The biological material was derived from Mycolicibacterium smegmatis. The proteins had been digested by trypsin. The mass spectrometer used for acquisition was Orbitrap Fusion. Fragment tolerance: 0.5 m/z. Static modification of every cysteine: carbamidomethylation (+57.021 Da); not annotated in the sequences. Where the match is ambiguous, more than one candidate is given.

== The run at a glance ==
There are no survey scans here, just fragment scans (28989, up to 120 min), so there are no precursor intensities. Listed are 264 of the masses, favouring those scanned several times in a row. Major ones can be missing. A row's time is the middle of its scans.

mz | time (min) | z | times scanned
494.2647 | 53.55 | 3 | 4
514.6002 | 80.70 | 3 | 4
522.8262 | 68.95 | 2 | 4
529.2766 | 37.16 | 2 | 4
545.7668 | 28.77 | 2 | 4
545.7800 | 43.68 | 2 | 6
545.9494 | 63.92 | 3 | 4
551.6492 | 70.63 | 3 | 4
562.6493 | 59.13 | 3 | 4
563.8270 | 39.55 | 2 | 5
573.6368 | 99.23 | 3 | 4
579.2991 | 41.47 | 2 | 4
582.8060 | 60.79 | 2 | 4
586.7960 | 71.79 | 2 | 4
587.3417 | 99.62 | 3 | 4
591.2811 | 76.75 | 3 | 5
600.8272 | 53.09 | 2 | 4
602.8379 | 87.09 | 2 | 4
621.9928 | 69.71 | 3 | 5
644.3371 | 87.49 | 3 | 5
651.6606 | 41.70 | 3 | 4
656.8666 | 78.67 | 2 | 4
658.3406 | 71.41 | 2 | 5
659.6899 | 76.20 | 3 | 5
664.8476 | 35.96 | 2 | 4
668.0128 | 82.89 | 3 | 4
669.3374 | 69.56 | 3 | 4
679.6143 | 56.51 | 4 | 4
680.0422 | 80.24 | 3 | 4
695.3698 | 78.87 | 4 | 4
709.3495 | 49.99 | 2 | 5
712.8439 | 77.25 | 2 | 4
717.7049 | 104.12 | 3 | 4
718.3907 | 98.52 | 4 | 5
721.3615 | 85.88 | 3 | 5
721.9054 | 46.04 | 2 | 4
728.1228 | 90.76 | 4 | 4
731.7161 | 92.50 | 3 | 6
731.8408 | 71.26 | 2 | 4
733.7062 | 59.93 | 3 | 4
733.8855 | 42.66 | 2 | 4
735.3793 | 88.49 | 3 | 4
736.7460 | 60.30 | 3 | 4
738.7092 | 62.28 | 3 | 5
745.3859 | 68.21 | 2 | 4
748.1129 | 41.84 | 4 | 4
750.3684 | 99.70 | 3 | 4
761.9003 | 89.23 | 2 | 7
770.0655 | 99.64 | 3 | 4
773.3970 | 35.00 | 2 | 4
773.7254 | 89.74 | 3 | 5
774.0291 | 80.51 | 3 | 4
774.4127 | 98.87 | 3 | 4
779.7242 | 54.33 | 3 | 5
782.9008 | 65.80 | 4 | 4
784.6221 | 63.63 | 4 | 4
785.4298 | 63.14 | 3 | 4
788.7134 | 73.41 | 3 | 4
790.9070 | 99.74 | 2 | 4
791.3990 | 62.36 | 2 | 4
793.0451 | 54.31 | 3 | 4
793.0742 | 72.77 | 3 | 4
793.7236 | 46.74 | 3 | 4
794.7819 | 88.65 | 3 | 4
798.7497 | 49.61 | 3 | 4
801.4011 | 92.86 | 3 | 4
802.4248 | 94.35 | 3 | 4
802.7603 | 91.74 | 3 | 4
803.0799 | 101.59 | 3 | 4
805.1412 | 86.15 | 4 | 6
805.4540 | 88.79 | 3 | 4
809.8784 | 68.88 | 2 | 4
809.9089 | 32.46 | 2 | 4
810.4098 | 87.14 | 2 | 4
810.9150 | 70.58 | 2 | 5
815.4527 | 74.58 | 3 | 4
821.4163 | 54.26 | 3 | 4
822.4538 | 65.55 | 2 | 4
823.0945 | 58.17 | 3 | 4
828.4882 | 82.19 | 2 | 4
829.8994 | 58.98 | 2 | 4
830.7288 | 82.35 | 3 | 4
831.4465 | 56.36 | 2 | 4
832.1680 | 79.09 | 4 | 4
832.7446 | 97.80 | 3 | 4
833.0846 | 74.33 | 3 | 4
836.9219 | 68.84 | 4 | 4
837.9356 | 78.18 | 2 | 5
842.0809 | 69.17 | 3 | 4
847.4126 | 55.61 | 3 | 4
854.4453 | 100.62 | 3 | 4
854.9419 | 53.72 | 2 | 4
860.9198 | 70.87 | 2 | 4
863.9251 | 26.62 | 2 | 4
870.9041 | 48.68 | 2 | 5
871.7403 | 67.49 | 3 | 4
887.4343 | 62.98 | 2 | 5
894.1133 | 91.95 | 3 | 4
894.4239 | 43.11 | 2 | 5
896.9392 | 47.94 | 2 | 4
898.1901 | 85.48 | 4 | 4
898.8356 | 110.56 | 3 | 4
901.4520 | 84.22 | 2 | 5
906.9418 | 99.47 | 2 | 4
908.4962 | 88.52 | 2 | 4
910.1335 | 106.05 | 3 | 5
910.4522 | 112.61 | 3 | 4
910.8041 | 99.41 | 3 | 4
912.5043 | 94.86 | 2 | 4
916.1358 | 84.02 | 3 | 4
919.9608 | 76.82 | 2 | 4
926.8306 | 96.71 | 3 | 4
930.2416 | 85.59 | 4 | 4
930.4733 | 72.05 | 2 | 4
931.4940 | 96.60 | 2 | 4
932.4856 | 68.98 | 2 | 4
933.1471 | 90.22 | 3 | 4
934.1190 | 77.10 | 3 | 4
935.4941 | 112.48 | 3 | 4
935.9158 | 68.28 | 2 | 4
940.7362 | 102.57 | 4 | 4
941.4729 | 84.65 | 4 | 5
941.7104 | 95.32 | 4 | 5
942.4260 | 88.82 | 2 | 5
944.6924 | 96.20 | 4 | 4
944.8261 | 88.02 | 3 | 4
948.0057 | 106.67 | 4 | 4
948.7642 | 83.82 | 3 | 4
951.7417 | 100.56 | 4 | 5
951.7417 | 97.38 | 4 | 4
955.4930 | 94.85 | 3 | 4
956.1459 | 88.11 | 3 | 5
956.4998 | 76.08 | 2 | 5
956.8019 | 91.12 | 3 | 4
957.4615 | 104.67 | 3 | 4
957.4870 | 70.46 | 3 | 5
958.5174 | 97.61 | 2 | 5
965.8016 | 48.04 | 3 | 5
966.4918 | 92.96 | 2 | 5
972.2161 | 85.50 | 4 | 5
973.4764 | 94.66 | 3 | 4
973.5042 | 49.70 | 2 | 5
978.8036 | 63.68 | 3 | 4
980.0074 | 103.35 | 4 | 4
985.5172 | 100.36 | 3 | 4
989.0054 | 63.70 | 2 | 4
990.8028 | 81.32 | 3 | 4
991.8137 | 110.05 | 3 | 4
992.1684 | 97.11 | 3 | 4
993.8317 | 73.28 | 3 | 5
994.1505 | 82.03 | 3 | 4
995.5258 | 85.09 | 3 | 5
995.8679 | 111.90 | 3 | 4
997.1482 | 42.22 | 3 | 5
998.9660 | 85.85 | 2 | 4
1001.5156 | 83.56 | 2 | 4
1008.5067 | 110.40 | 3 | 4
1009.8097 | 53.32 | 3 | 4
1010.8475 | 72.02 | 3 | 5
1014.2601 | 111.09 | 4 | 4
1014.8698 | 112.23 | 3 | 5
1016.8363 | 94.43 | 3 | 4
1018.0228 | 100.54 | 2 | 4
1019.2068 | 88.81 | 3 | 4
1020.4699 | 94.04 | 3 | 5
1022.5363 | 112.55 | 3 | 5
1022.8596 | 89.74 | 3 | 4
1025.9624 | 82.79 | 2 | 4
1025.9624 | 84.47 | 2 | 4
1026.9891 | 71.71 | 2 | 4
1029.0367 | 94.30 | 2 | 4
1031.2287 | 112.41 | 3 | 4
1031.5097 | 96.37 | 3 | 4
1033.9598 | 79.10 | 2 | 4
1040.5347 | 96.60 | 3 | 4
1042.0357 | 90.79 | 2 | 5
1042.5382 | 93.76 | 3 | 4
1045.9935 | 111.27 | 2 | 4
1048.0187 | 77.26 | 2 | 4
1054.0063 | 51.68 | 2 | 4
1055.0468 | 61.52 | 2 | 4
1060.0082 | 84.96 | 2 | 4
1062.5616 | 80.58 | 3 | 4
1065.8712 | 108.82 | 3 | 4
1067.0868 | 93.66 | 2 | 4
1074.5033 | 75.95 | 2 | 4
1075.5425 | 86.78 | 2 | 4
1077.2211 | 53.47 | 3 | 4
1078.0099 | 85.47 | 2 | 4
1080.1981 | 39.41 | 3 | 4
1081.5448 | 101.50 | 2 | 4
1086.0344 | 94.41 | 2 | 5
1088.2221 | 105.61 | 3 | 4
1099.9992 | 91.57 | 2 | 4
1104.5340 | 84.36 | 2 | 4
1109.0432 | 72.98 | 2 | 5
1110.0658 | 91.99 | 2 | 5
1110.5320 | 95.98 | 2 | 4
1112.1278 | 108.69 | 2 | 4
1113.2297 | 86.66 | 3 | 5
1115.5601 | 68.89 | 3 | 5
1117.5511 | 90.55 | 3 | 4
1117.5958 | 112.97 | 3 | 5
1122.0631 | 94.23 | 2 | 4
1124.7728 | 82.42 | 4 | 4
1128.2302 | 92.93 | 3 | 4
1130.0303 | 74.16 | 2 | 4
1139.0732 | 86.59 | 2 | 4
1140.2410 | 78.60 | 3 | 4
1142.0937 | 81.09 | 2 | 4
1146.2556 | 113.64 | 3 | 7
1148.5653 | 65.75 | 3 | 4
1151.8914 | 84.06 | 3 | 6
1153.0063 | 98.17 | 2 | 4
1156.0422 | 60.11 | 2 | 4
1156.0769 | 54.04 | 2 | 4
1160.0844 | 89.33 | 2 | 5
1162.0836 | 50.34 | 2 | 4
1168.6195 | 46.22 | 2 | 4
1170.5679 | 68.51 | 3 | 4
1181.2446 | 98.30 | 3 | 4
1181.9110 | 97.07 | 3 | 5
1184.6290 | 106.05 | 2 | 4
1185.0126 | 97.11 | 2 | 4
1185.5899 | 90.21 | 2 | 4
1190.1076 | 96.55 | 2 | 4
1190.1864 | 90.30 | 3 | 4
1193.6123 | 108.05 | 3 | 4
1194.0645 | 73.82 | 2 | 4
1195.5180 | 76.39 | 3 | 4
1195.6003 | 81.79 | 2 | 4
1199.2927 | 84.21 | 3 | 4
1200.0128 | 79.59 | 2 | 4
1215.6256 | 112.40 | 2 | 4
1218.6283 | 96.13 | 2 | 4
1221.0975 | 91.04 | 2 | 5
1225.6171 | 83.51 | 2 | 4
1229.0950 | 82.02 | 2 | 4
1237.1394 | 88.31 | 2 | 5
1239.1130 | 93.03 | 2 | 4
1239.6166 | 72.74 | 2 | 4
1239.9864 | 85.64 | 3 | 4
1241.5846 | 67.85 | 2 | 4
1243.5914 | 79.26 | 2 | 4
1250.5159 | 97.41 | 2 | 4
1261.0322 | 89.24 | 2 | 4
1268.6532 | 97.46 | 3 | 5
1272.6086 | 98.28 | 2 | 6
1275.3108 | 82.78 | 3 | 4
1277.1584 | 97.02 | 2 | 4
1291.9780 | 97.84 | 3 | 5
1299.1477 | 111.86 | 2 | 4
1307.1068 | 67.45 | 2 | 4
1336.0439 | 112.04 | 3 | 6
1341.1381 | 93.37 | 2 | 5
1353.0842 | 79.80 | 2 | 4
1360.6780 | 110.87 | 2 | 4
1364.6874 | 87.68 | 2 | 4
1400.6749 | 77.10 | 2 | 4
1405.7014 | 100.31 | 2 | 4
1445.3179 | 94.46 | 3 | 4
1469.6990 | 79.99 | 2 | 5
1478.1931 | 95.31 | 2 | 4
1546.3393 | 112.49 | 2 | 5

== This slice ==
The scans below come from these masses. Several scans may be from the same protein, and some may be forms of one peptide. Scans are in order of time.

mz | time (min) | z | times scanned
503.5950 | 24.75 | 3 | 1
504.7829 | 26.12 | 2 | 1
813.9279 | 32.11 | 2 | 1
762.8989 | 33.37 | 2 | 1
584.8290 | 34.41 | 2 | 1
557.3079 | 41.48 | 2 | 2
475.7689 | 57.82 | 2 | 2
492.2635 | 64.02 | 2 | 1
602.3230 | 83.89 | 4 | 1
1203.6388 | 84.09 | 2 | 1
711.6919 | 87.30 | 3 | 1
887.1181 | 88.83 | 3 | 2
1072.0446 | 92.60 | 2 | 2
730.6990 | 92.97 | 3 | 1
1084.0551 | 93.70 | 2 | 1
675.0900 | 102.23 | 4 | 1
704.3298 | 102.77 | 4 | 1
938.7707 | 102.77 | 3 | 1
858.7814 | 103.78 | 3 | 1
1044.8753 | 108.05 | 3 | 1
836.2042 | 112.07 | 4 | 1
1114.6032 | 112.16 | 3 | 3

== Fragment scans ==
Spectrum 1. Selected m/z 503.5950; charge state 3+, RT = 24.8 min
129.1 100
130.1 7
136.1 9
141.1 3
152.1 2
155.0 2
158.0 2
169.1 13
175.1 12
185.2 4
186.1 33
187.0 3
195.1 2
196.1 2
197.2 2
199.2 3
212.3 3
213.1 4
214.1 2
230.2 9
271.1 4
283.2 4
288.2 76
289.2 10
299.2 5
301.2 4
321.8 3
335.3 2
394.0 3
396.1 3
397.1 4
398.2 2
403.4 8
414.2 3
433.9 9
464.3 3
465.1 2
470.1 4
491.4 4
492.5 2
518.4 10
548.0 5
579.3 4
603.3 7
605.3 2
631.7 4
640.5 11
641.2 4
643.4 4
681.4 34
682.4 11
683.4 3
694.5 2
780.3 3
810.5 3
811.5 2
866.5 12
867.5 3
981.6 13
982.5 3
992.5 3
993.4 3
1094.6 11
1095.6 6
What each peak is: 175.1: y1 | 288.2: y2 | 403.4: y3 | 518.4: y4 | 681.4: y5 | 866.5: y7 | 433.9: y7++ | 981.6: y8 | 491.4: y8++ | 1094.6: y9 | 548.0: y9++ | 640.5: y11++ | 230.2: b2 | 643.4: b6 | 212.3: b2-H2O | 136.1: imm Y | 682.4: y5 isotope | 867.5: y7 isotope | 982.5: y8 isotope | 1095.6: y9 isotope
Possible sequences:
1) TKGQLDGKYDDLR - 0.98
Source protein: Alkyl hydroperoxide reductase AhpD (ahpD, Q50441)

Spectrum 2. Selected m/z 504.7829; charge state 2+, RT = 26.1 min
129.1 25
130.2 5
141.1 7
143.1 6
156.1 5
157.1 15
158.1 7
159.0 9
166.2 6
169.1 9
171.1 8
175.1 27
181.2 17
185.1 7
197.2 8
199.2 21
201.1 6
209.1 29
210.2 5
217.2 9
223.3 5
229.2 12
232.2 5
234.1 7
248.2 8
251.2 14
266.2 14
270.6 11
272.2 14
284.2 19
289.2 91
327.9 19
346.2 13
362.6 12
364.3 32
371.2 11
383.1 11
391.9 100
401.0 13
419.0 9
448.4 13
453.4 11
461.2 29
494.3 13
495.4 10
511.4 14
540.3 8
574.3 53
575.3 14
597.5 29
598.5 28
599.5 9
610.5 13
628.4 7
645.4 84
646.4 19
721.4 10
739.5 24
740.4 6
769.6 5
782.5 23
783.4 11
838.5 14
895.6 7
What each peak is: 175.1: y1 | 289.2: y2 | 461.2: y4 | 574.3: y5 | 645.4: y6 | 782.5: y7 | 391.9: y7++ | 895.6: y8 | 448.4: y8++ | 364.3: b3 | 157.1: y1-H2O | 272.2: y2-NH3 | 628.4: y6-NH3 | 209.1: b2-H2O | 346.2: b3-H2O | 199.2: a2 | 575.3: y5 isotope | 646.4: y6 isotope | 783.4: y7 isotope
Possible sequences:
1) LLHALGDNR - 0.99
Source protein: Aminotransferase class V (MSMEI_0952, I7FXD8)

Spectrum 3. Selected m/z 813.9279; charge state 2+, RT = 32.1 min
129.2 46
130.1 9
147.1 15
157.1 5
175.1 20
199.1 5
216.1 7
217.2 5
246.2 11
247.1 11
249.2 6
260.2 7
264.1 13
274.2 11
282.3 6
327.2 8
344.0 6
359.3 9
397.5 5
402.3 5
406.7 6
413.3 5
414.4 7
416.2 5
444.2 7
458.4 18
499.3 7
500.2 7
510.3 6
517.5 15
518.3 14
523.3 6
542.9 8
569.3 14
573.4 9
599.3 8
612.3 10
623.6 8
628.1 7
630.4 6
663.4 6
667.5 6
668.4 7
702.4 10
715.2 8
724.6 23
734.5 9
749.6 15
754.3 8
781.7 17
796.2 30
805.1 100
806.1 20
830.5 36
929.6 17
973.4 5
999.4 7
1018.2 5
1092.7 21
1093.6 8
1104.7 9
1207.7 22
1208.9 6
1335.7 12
What each peak is: 175.1: y1 | 359.3: y3 | 458.4: y4 | 573.4: y5 | 702.4: y6 | 830.5: y7 | 929.6: y8 | 1092.7: y9 | 1207.7: y10 | 1335.7: y11 | 668.4: y11++ | 157.1: y1-H2O | 274.2: b2-H2O | 402.3: b3-H2O | 264.1: a2 | 805.1: precursor-H2O++ | 1093.6: y9 isotope | 1208.9: y10 isotope
Possible sequences:
1) QYKDYVKEDVAIR - 0.99
Source protein: Small ribosomal subunit protein uS3 (rpsC, A0QSD7)

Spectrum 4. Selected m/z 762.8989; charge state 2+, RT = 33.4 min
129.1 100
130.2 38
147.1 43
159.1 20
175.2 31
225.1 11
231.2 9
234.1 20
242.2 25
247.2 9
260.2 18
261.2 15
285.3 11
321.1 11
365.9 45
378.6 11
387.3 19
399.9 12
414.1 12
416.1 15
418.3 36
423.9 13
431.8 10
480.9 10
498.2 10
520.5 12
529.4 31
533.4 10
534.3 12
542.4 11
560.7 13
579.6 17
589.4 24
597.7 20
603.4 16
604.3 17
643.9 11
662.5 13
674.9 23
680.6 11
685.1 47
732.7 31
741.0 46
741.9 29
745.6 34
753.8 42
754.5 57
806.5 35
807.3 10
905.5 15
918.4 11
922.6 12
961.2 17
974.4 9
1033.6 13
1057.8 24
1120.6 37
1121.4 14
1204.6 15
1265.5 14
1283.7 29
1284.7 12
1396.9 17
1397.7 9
What each peak is: 147.1: y1 | 260.2: y2 | 418.3: y4 | 533.4: y5 | 604.3: y6 | 905.5: y9 | 1033.6: y10 | 1120.6: y11 | 560.7: y11++ | 1283.7: y12 | 242.2: b2 | 129.1: y1-H2O | 387.3: b3-H2O | 603.4: b5-NH3 | 806.5: y8 or b7 | 753.8: precursor-H2O++ | 1121.4: y11 isotope | 1284.7: y12 isotope
Possible sequences:
1) KLYSQVSDADSALK - 0.99
Source protein: Proteasome subunit beta (prcB, A0QZ47)

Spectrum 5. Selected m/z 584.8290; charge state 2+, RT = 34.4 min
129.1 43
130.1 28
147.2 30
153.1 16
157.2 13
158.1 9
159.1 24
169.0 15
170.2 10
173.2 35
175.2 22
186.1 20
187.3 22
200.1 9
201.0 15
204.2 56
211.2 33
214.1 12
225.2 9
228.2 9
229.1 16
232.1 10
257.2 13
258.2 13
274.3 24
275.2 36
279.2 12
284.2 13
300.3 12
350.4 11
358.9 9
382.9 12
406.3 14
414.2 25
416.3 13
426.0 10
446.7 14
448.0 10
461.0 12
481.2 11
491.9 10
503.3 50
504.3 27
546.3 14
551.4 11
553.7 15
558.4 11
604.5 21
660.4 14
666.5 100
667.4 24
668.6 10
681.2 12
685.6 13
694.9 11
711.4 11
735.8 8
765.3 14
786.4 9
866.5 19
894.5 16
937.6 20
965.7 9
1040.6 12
What each peak is: 147.2: y1 | 204.2: y2 | 275.2: y3 | 406.3: y4 | 503.3: y5 | 228.2: b2 | 551.4: b5 | 666.5: b6 | 894.5: b8 | 965.7: b9 | 129.1: y1-H2O | 186.1: y2-H2O | 257.2: y3-H2O | 211.2: b2-NH3 | 937.6: a9 | 667.4: b6 isotope
Possible sequences:
1) ARPILDPMAGK - 0.99
Source protein: 3-hydroxyisobutyrate dehydrogenase (mmsB, A0QSJ0)

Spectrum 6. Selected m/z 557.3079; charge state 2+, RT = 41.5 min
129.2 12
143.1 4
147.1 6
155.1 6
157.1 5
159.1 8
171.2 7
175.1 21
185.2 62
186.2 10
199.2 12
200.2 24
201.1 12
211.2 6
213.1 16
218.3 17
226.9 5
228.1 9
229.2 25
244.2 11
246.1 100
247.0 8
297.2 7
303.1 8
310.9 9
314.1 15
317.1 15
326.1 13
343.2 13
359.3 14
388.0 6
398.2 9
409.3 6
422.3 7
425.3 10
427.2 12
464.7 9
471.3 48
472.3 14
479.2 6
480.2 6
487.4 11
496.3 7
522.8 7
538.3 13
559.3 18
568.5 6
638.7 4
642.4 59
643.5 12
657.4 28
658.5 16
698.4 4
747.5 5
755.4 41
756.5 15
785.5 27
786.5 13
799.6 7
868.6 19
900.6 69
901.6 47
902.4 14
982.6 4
What each peak is: 147.1: y1 | 218.3: y2 | 317.1: y3 | 471.3: y5 | 642.4: y7 | 755.4: y8 | 868.6: y9 | 982.6: y10 | 246.1: b2 | 359.3: b3 | 129.2: y1-H2O | 200.2: y2-H2O | 568.5: y6-NH3 | 228.1: b2-H2O | 229.2: b2-NH3 | 643.5: y7 isotope | 756.5: y8 isotope
Possible sequences:
1) MNIIGNPGVAK - 0.99
Source protein: Alkyl hydroperoxide reductase AhpD (ahpD, Q50441)

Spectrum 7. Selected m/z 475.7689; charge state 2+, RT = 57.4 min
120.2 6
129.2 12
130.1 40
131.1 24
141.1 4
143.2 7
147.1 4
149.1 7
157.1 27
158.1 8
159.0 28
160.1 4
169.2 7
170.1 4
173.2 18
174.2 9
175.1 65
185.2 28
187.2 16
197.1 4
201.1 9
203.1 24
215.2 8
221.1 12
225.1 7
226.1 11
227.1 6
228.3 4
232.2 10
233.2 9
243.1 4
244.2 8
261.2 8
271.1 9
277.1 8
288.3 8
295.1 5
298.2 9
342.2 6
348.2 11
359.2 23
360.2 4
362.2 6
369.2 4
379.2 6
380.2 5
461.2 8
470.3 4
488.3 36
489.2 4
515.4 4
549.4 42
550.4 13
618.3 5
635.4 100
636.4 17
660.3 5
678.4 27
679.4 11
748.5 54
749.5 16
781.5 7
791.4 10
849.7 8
What each peak is: 359.2: y3 | 488.3: y4 | 635.4: y5 | 748.5: y6 | 203.1: b2 | 157.1: y1-H2O | 271.1: y2-NH3 | 342.2: y3-NH3 | 470.3: y4-H2O | 618.3: y5-NH3 | 185.2: b2-H2O | 298.2: b3-H2O | 175.1: y1 or a2 | 120.2: imm F | 360.2: y3 isotope | 489.2: y4 isotope | 636.4: y5 isotope | 749.5: y6 isotope
Possible sequences:
1) TTIFEAIR - 0.99
Source protein: Alkyl hydroperoxide reductase AhpD (ahpD, Q50441)

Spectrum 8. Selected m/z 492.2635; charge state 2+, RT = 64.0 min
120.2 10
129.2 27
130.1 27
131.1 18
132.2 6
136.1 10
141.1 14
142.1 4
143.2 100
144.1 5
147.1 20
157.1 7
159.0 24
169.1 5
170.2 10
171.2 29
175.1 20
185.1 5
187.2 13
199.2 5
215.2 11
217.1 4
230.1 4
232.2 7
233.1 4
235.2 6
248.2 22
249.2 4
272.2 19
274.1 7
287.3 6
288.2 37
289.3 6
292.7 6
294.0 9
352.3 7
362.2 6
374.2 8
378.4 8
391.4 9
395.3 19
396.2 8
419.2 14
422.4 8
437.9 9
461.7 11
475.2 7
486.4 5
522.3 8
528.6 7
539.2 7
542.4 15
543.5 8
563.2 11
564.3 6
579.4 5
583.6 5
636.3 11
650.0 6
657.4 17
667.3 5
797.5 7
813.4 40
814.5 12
What each peak is: 147.1: y1 | 248.2: y2 | 395.3: y3 | 542.4: y4 | 657.4: y5 | 813.4: y7 | 171.2: b2 | 129.2: y1-H2O | 130.1: y1-NH3 | 230.1: y2-H2O | 143.2: a2 | 120.2: imm F | 814.5: y7 isotope
Possible sequences:
1) AVGVDFFTK - 0.99
Source protein: Putative S-adenosyl-L-methionine-dependent methyltransferase MSMEG_1482/MSMEI_1446 (MSMEG_1482, A0QSH6)

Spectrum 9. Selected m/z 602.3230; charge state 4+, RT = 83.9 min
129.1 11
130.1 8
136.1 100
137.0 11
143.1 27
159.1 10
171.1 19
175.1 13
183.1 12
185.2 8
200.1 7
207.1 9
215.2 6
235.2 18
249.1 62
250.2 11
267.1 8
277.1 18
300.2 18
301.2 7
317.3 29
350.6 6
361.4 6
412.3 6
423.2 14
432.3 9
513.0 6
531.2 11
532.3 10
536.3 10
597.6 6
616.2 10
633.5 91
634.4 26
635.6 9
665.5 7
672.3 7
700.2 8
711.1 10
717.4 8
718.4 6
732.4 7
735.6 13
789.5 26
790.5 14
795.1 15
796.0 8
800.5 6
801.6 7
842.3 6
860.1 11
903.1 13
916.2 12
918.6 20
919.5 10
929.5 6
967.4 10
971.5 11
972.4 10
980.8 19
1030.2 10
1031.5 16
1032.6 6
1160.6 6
What each peak is: 175.1: y1 | 423.2: y3 | 536.3: y4 | 633.5: y5 | 317.3: y5++ | 732.4: y6 | 789.5: y7 | 918.6: y8 | 1031.5: y9 | 795.1: y13++ | 916.2: y15++ | 980.8: y16++ | 1030.2: y17++ | 277.1: b2 | 717.4: y12-H2O++ | 971.5: y16-H2O++ | 249.1: a2 | 136.1: imm Y | 634.4: y5 isotope | 790.5: y7 isotope | 919.5: y8 isotope | 1032.6: y9 isotope
Possible sequences:
1) LYAVELEHYEKLEGVPLTFR - 0.99
Source protein: Proteasome subunit beta (prcB, A0QZ47)

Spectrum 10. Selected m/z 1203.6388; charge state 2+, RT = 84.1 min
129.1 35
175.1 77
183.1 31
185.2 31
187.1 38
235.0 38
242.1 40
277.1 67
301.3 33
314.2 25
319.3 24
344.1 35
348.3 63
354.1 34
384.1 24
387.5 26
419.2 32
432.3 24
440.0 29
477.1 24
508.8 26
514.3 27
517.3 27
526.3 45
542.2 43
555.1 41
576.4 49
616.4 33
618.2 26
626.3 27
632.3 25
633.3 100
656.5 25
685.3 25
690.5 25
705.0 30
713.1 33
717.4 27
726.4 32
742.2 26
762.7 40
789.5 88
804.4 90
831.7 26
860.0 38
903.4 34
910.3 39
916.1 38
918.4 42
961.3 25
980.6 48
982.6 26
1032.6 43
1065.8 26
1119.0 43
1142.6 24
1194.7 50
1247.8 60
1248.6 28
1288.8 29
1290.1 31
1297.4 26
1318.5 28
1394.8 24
Same neutral mass as scan 9, in a different charge state and at about the same time. Shared peaks include that scan's b2, y1, y5, y7, y8, y15++ and y16++.
What each peak is: 175.1: y1 | 633.3: y5 | 789.5: y7 | 918.4: y8 | 1288.8: y11 | 726.4: y12++ | 916.1: y15++ | 980.6: y16++ | 1065.8: y18++ | 277.1: b2 | 348.3: b3 | 576.4: b5 | 1247.8: b10 | 1194.7: precursor-H2O++
Possible sequences:
1) LYAVELEHYEKLEGVPLTFR - 0.99
Source protein: Proteasome subunit beta (prcB, A0QZ47)

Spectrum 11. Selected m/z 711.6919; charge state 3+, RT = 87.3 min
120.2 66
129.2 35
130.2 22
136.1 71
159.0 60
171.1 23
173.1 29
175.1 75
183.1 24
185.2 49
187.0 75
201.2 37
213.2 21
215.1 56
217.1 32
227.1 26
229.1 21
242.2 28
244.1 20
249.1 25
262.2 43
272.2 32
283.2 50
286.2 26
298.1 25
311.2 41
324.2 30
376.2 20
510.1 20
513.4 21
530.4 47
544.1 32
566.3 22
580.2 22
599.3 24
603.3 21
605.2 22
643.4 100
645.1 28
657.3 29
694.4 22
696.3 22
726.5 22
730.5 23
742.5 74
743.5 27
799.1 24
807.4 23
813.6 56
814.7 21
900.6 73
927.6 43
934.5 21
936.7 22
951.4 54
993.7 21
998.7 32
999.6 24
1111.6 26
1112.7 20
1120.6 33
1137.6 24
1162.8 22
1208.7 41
What each peak is: 175.1: y1 | 201.2: y3++ | 530.4: y4 | 643.4: y5 | 742.5: y6 | 813.6: y7 | 900.6: y8 | 1162.8: y10 | 807.4: y14++ | 936.7: y16++ | 993.7: y17++ | 262.2: b2 | 657.3: b5 | 544.1: b9++ | 696.3: b12++ | 513.4: y4-NH3 | 244.1: b2-H2O | 120.2: imm F | 743.5: y6 isotope | 814.7: y7 isotope
Possible sequences:
1) FNEEHADKDFSAVIELLR - 0.99
Source protein: 3-hydroxyisobutyrate dehydrogenase (mmsB, A0QSJ0)

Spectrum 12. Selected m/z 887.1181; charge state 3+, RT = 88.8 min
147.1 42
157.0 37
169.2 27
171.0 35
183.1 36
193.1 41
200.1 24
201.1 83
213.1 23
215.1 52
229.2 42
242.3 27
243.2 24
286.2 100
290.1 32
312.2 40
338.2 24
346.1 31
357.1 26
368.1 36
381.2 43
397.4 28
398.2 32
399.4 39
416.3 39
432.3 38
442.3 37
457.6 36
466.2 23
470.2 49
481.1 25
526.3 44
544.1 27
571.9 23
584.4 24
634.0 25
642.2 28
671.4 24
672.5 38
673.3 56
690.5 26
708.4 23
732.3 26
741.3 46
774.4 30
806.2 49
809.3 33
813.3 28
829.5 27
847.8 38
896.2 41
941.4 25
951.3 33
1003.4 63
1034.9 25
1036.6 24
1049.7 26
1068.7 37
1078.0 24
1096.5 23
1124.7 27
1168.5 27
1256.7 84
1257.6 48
What each peak is: 147.1: y1 | 381.2: y3 | 1256.7: y12 | 708.4: y14++ | 229.2: b2 | 286.2: b3 | 399.4: b4 | 470.2: b5 | 672.5: b7 | 201.1: a2 | 200.1: y2-H2O or b4++ | 1257.6: y12 isotope
Possible sequences:
1) DLGLAMAAVSSTGASAPLGSHAAEIYAK - 0.90
Source protein: 3-hydroxyisobutyrate dehydrogenase (mmsB, A0QSJ0)

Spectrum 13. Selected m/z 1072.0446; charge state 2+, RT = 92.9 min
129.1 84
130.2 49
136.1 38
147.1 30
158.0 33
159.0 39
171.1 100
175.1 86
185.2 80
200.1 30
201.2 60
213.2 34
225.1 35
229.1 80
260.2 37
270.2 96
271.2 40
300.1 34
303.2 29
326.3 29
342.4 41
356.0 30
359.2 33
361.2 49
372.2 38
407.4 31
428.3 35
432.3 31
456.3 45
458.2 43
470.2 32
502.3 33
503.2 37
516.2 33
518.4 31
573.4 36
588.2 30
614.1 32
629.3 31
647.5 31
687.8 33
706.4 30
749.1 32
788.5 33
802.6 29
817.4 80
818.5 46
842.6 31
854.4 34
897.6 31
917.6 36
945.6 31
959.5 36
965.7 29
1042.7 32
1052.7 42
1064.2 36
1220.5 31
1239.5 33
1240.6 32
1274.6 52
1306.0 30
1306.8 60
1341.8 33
What each peak is: 175.1: y1 | 303.2: y3 | 502.3: y5 | 573.4: y6 | 817.4: y8 | 1239.5: y12 | 171.1: b2 | 270.2: b3 | 470.2: b5 | 818.5: y8 isotope | 1240.6: y12 isotope
Possible sequences:
1) VAVVTGEFTSTSFPFAAQAGR - 0.90
Source protein: Aminotransferase class V (MSMEI_0952, I7FXD8)

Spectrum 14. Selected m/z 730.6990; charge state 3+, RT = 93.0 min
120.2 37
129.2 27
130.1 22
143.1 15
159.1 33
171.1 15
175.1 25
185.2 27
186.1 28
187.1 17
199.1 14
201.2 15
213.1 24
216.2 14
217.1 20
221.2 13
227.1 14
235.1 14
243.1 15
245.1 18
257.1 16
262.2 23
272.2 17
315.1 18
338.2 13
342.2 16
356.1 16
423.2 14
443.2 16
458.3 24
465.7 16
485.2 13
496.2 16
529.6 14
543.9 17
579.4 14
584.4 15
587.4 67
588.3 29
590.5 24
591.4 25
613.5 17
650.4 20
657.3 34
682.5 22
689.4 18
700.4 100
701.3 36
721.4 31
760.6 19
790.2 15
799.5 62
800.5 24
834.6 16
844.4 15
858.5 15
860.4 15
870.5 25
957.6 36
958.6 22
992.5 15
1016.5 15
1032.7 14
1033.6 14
Against scan 11, the neutral mass is about 57.02 Da heavier. The peaks in common include that scan's b2 and b5. Shifted by that mass: scan 11's y4 to 587.4 (y5 here), y5 to 700.4 (y6 here), y6 to 799.5 (y7 here), y7 to 870.5 (y8 here), y8 to 957.6 (y9 here).
What each peak is: 458.3: y4 | 587.4: y5 | 700.4: y6 | 799.5: y7 | 870.5: y8 | 957.6: y9 | 262.2: b2 | 657.3: b5 | 245.1: b2-NH3 | 543.9: b9++ or y10-H2O++ | 120.2: imm F | 588.3: y5 isotope | 701.3: y6 isotope | 800.5: y7 isotope | 958.6: y9 isotope
Possible sequences:
1) FNEEHADKDFSAVIELLRG - 0.99
Source protein: 3-hydroxyisobutyrate dehydrogenase (mmsB, A0QSJ0)

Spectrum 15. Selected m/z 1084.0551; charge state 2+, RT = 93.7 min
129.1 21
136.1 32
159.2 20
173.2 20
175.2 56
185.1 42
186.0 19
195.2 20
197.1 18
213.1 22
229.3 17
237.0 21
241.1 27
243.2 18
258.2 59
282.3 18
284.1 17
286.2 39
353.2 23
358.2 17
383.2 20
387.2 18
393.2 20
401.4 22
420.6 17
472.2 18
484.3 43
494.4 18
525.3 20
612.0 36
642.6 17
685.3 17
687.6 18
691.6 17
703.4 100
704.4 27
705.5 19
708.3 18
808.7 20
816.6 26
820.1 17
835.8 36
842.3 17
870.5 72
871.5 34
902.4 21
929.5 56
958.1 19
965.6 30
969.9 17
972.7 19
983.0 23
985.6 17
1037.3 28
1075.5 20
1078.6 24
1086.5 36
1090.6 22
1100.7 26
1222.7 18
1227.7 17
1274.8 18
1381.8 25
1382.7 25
What each peak is: 175.2: y1 | 387.2: y3 | 484.3: y4 | 870.5: y8 | 985.6: y9 | 1100.7: y10 | 1381.8: y13 | 691.6: y13++ | 185.1: b2 | 525.3: b6-NH3 | 871.5: y8 isotope | 1382.7: y13 isotope
Possible sequences:
1) ALATNADEPAIDDPFAAPLVR - 0.90
Source protein: Putative S-adenosyl-L-methionine-dependent methyltransferase MSMEG_1482/MSMEI_1446 (MSMEG_1482, A0QSH6)

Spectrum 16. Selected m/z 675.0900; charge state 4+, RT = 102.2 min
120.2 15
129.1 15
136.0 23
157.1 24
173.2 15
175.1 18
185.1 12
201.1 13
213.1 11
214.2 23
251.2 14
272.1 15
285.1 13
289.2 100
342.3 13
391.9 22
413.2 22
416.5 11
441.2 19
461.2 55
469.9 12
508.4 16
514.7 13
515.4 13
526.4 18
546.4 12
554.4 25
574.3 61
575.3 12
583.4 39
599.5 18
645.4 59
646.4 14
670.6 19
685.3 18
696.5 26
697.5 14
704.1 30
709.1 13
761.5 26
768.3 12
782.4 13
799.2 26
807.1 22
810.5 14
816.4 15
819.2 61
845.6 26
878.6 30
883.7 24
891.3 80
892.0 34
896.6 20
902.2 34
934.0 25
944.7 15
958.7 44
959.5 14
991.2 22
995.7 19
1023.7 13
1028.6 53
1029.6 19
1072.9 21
Relative to scan 2, this peptide measures about 1688.78 Da heavier. Shared peaks include that scan's y1, y2, y4, y5, y6, y7 and y7++.
What each peak is: 175.1: y1 | 289.2: y2 | 461.2: y4 | 574.3: y5 | 645.4: y6 | 782.4: y7 | 391.9: y7++ | 704.1: y12++ | 761.5: y13++ | 819.2: y14++ | 883.7: y15++ | 934.0: y16++ | 991.2: y17++ | 1072.9: y18++ | 157.1: b2 | 441.2: b4 | 554.4: b5 | 416.5: b7++ | 845.6: b14++ | 902.2: b15++ | 958.7: b16++ | 272.1: y2-NH3 | 129.1: a2 | 413.2: a4 | 670.6: precursor-H2O++++ | 120.2: imm F | 136.0: imm Y | 575.3: y5 isotope
Possible sequences:
1) VGFHLYNTEDDLERLLHALGDNR - 0.99
Source protein: Aminotransferase class V (MSMEI_0952, I7FXD8)

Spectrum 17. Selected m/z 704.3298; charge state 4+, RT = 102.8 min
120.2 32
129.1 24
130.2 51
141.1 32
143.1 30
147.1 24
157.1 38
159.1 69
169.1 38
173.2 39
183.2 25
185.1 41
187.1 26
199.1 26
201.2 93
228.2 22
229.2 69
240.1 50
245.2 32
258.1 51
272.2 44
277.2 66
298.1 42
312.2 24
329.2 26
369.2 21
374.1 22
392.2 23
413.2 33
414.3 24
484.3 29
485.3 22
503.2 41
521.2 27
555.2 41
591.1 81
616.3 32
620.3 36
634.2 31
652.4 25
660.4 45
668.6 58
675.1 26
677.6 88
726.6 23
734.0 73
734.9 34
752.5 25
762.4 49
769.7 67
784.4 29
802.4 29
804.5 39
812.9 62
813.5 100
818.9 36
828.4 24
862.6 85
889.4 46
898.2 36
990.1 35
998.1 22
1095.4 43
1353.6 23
What each peak is: 147.1: y1 | 413.2: y3 | 484.3: y4 | 555.2: y5 | 668.6: y6 | 828.4: y7 | 620.3: y11++ | 1353.6: y12 | 677.6: y12++ | 734.0: y13++ | 769.7: y14++ | 812.9: y15++ | 862.6: y16++ | 898.2: y17++ | 998.1: y19++ | 245.2: b2 | 392.2: b3 | 521.2: b4 | 634.2: b5 | 675.1: b12++ | 129.1: y1-H2O | 374.1: b3-H2O | 503.2: b4-H2O | 802.4: b6-H2O | 120.2: imm F | 159.1: imm W
Possible sequences:
1) EDFELWSLAVSAINGCGHCLAAHEK - 0.99
Source protein: Alkyl hydroperoxide reductase AhpD (ahpD, Q50441)

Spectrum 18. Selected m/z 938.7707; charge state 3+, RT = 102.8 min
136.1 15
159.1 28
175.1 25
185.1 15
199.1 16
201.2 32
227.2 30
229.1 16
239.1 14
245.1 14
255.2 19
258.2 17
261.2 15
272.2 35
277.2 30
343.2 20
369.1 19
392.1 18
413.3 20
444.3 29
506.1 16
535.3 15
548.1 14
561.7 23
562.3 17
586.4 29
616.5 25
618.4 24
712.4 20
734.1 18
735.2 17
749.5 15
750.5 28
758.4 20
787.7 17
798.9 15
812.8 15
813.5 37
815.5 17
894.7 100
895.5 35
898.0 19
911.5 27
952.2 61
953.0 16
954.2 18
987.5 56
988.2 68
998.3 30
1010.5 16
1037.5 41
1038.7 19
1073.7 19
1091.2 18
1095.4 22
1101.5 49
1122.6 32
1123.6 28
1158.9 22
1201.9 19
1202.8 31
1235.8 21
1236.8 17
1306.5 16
The same neutral mass as scan 17, in a different charge state and at about the same time. The peaks in common include scan 17's b2, b3, y3, y13++, y15++, y17++ and y19++.
What each peak is: 413.3: y3 | 734.1: y13++ | 812.8: y15++ | 898.0: y17++ | 998.3: y19++ | 1091.2: y20++ | 245.1: b2 | 392.1: b3 | 1201.9: b22++ | 258.2: y2-H2O | 159.1: imm W
Possible sequences:
1) EDFELWSLAVSAINGCGHCLAAHEK - 0.90
Source protein: Alkyl hydroperoxide reductase AhpD (ahpD, Q50441)

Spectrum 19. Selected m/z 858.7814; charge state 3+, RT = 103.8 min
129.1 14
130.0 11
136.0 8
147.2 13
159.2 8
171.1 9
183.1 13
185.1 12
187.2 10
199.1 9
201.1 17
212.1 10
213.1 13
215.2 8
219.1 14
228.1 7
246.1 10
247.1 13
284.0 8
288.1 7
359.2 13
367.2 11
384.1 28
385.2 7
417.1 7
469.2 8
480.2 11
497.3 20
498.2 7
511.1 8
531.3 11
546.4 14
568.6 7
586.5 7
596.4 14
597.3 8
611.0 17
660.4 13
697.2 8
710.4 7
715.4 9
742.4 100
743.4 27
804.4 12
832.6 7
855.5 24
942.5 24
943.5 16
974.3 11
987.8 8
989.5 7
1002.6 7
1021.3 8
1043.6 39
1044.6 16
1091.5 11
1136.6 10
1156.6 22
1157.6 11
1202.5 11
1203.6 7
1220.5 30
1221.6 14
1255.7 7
What each peak is: 147.2: y1 | 246.1: y2 | 359.2: y3 | 531.3: y5 | 742.4: y7 | 855.5: y8 | 942.5: y9 | 1043.6: y10 | 1156.6: y11 | 1255.7: y12 | 247.1: b2 | 367.2: b8++ | 804.4: b9 | 1091.5: b12 | 546.4: b12++ | 1220.5: b13 | 611.0: b13++ | 660.4: b14++ | 129.1: y1-H2O | 228.1: y2-H2O | 715.4: b8-H2O | 1202.5: b13-H2O | 219.1: a2 | 743.4: y7 isotope | 943.5: y9 isotope | 1044.6: y10 isotope | 1157.6: y11 isotope | 1203.6: b13-H2O isotope | 1221.6: b13 isotope
Possible sequences:
1) VFGTGAEAASEAEVVITSLPNGDIVK - 0.99
Source protein: 3-hydroxyisobutyrate dehydrogenase (mmsB, A0QSJ0)

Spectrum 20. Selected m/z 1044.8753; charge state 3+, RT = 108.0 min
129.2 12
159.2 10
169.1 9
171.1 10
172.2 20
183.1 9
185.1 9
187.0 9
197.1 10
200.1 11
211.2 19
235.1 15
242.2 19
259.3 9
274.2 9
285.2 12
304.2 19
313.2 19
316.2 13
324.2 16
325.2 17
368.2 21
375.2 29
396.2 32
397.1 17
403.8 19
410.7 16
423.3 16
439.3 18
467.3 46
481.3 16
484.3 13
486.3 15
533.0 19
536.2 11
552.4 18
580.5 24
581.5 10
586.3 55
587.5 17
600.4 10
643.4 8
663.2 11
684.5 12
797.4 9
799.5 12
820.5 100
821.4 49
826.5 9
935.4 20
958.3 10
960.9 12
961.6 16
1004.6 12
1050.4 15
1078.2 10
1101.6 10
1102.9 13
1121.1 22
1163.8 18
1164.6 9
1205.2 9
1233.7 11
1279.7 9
What each peak is: 586.3: y6 | 820.5: y8 | 935.4: y9 | 1050.4: y10 | 1163.8: y11 | 799.5: y15++ | 960.9: y18++ | 1102.9: y21++ | 172.2: b2 | 285.2: b3 | 484.3: b6 | 324.2: b4-H2O | 325.2: b4-NH3 | 396.2: b5-NH3 | 467.3: b6-NH3 | 821.4: y8 isotope | 1164.6: y11 isotope
Possible sequences:
1) GNLGAALQGFVALPLLVGYDLDDPHPEGAGR - 0.90
Source protein: Proteasome subunit beta (prcB, A0QZ47)

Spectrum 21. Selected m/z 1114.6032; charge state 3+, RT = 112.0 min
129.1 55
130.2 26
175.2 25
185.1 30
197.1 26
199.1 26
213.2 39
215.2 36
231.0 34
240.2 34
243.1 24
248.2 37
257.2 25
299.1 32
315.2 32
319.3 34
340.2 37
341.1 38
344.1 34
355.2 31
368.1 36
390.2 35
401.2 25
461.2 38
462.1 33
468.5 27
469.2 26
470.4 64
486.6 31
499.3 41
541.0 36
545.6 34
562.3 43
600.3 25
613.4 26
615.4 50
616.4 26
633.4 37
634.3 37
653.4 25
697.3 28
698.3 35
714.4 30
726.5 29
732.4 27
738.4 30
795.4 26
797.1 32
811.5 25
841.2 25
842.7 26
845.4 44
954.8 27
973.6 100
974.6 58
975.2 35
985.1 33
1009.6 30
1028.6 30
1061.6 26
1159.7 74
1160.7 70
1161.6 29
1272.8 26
What each peak is: 248.2: y2 | 319.3: y3 | 390.2: y4 | 461.2: y5 | 562.3: y6 | 633.4: y7 | 732.4: y8 | 845.4: y9 | 973.6: y11 | 1159.7: y12 | 1272.8: y13 | 470.4: b4 | 697.3: b6 | 954.8: b9 | 129.1: y1-H2O | 714.4: y8-H2O | 726.5: a7 | 974.6: y11 isotope
Possible sequences:
1) DLKLNLGSIANTTELTEQQLWGALVATAAATK - 0.99
Source protein: Alkyl hydroperoxide reductase AhpD (ahpD, Q50441)

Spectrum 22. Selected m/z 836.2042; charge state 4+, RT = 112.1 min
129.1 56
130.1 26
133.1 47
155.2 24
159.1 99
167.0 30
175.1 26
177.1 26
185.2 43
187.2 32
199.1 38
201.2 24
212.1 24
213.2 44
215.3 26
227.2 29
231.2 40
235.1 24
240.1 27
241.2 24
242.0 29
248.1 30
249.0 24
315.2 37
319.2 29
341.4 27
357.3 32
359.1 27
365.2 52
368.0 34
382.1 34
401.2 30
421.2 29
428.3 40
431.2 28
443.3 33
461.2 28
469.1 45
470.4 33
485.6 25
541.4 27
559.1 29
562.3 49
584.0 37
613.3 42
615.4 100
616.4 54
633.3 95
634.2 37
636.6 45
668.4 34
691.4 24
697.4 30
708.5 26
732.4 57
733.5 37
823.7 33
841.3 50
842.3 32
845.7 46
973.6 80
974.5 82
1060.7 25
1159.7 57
The same neutral mass as scan 21, at another charge and at about the same time. Recurring here: scan 21's y3, y5, y6, y7, y8, y9, y11 and y12.
What each peak is: 248.1: y2 | 319.2: y3 | 461.2: y5 | 562.3: y6 | 633.3: y7 | 732.4: y8 | 845.7: y9 | 973.6: y11 | 1159.7: y12 | 357.3: b3 | 470.4: b4 | 697.4: b6 | 841.3: b8 | 421.2: b8++ | 129.1: y1-H2O | 201.2: a2 | 159.1: imm W | 634.2: y7 isotope | 842.3: b8 isotope
Possible sequences:
1) DLKLNLGSIANTTELTEQQLWGALVATAAATK - 0.90
Source protein: Alkyl hydroperoxide reductase AhpD (ahpD, Q50441)

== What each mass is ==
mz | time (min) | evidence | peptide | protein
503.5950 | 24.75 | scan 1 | TKGQLDGKYDDLR | ahpD
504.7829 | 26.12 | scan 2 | LLHALGDNR | Aminotransferase class V (I7FXD8)
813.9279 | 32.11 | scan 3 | QYKDYVKEDVAIR | rpsC
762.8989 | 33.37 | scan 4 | KLYSQVSDADSALK | prcB
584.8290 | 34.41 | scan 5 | ARPILDPMAGK | mmsB
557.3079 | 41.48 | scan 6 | MNIIGNPGVAK | ahpD
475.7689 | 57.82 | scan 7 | TTIFEAIR | ahpD
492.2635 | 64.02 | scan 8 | AVGVDFFTK | MSMEG_1482
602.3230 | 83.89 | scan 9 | LYAVELEHYEKLEGVPLTFR | prcB
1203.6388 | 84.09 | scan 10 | LYAVELEHYEKLEGVPLTFR | prcB
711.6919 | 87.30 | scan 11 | FNEEHADKDFSAVIELLR | mmsB
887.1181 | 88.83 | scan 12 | DLGLAMAAVSSTGASAPLGSHAAEIYAK | mmsB
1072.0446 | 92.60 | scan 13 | VAVVTGEFTSTSFPFAAQAGR | Aminotransferase class V (I7FXD8)
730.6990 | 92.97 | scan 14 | FNEEHADKDFSAVIELLRG | mmsB
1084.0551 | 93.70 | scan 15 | ALATNADEPAIDDPFAAPLVR | MSMEG_1482
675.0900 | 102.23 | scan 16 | VGFHLYNTEDDLERLLHALGDNR | Aminotransferase class V (I7FXD8)
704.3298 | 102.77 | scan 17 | EDFELWSLAVSAINGCGHCLAAHEK | ahpD
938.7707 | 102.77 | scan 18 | EDFELWSLAVSAINGCGHCLAAHEK | ahpD
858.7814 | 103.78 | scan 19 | VFGTGAEAASEAEVVITSLPNGDIVK | mmsB
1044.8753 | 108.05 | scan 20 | GNLGAALQGFVALPLLVGYDLDDPHPEGAGR | prcB
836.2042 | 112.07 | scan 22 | DLKLNLGSIANTTELTEQQLWGALVATAAATK | ahpD
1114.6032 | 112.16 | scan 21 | DLKLNLGSIANTTELTEQQLWGALVATAAATK | ahpD

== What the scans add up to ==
- Scans 1, 6, 7, 17, 18, 21 and 22: 5 peptides of Alkyl hydroperoxide reductase AhpD (ahpD, Q50441). These scans cover residues 16-47, 87-99, 104-139 and 149-156 of its 177 residues.
- Scans 2, 13 and 16: 3 peptides of Aminotransferase class V (MSMEI_0952, I7FXD8). These scans cover residues 95-115 and 324-346 of its 346 residues.
- Scans 4, 9, 10 and 20: 3 peptides of Proteasome subunit beta (prcB, A0QZ47). These scans cover residues 120-139, 151-181 and 214-227 of its 303 residues.
- Scans 5, 11, 12, 14 and 19: 5 peptides of 3-hydroxyisobutyrate dehydrogenase (mmsB, A0QSJ0). These scans cover residues 47-72, 144-154 and 244-290 of its 290 residues.
- Scans 8 and 15: 2 peptides of Putative S-adenosyl-L-methionine-dependent methyltransferase MSMEG_1482/MSMEI_1446 (MSMEG_1482, A0QSH6). These scans cover residues 27-56 of its 304 residues.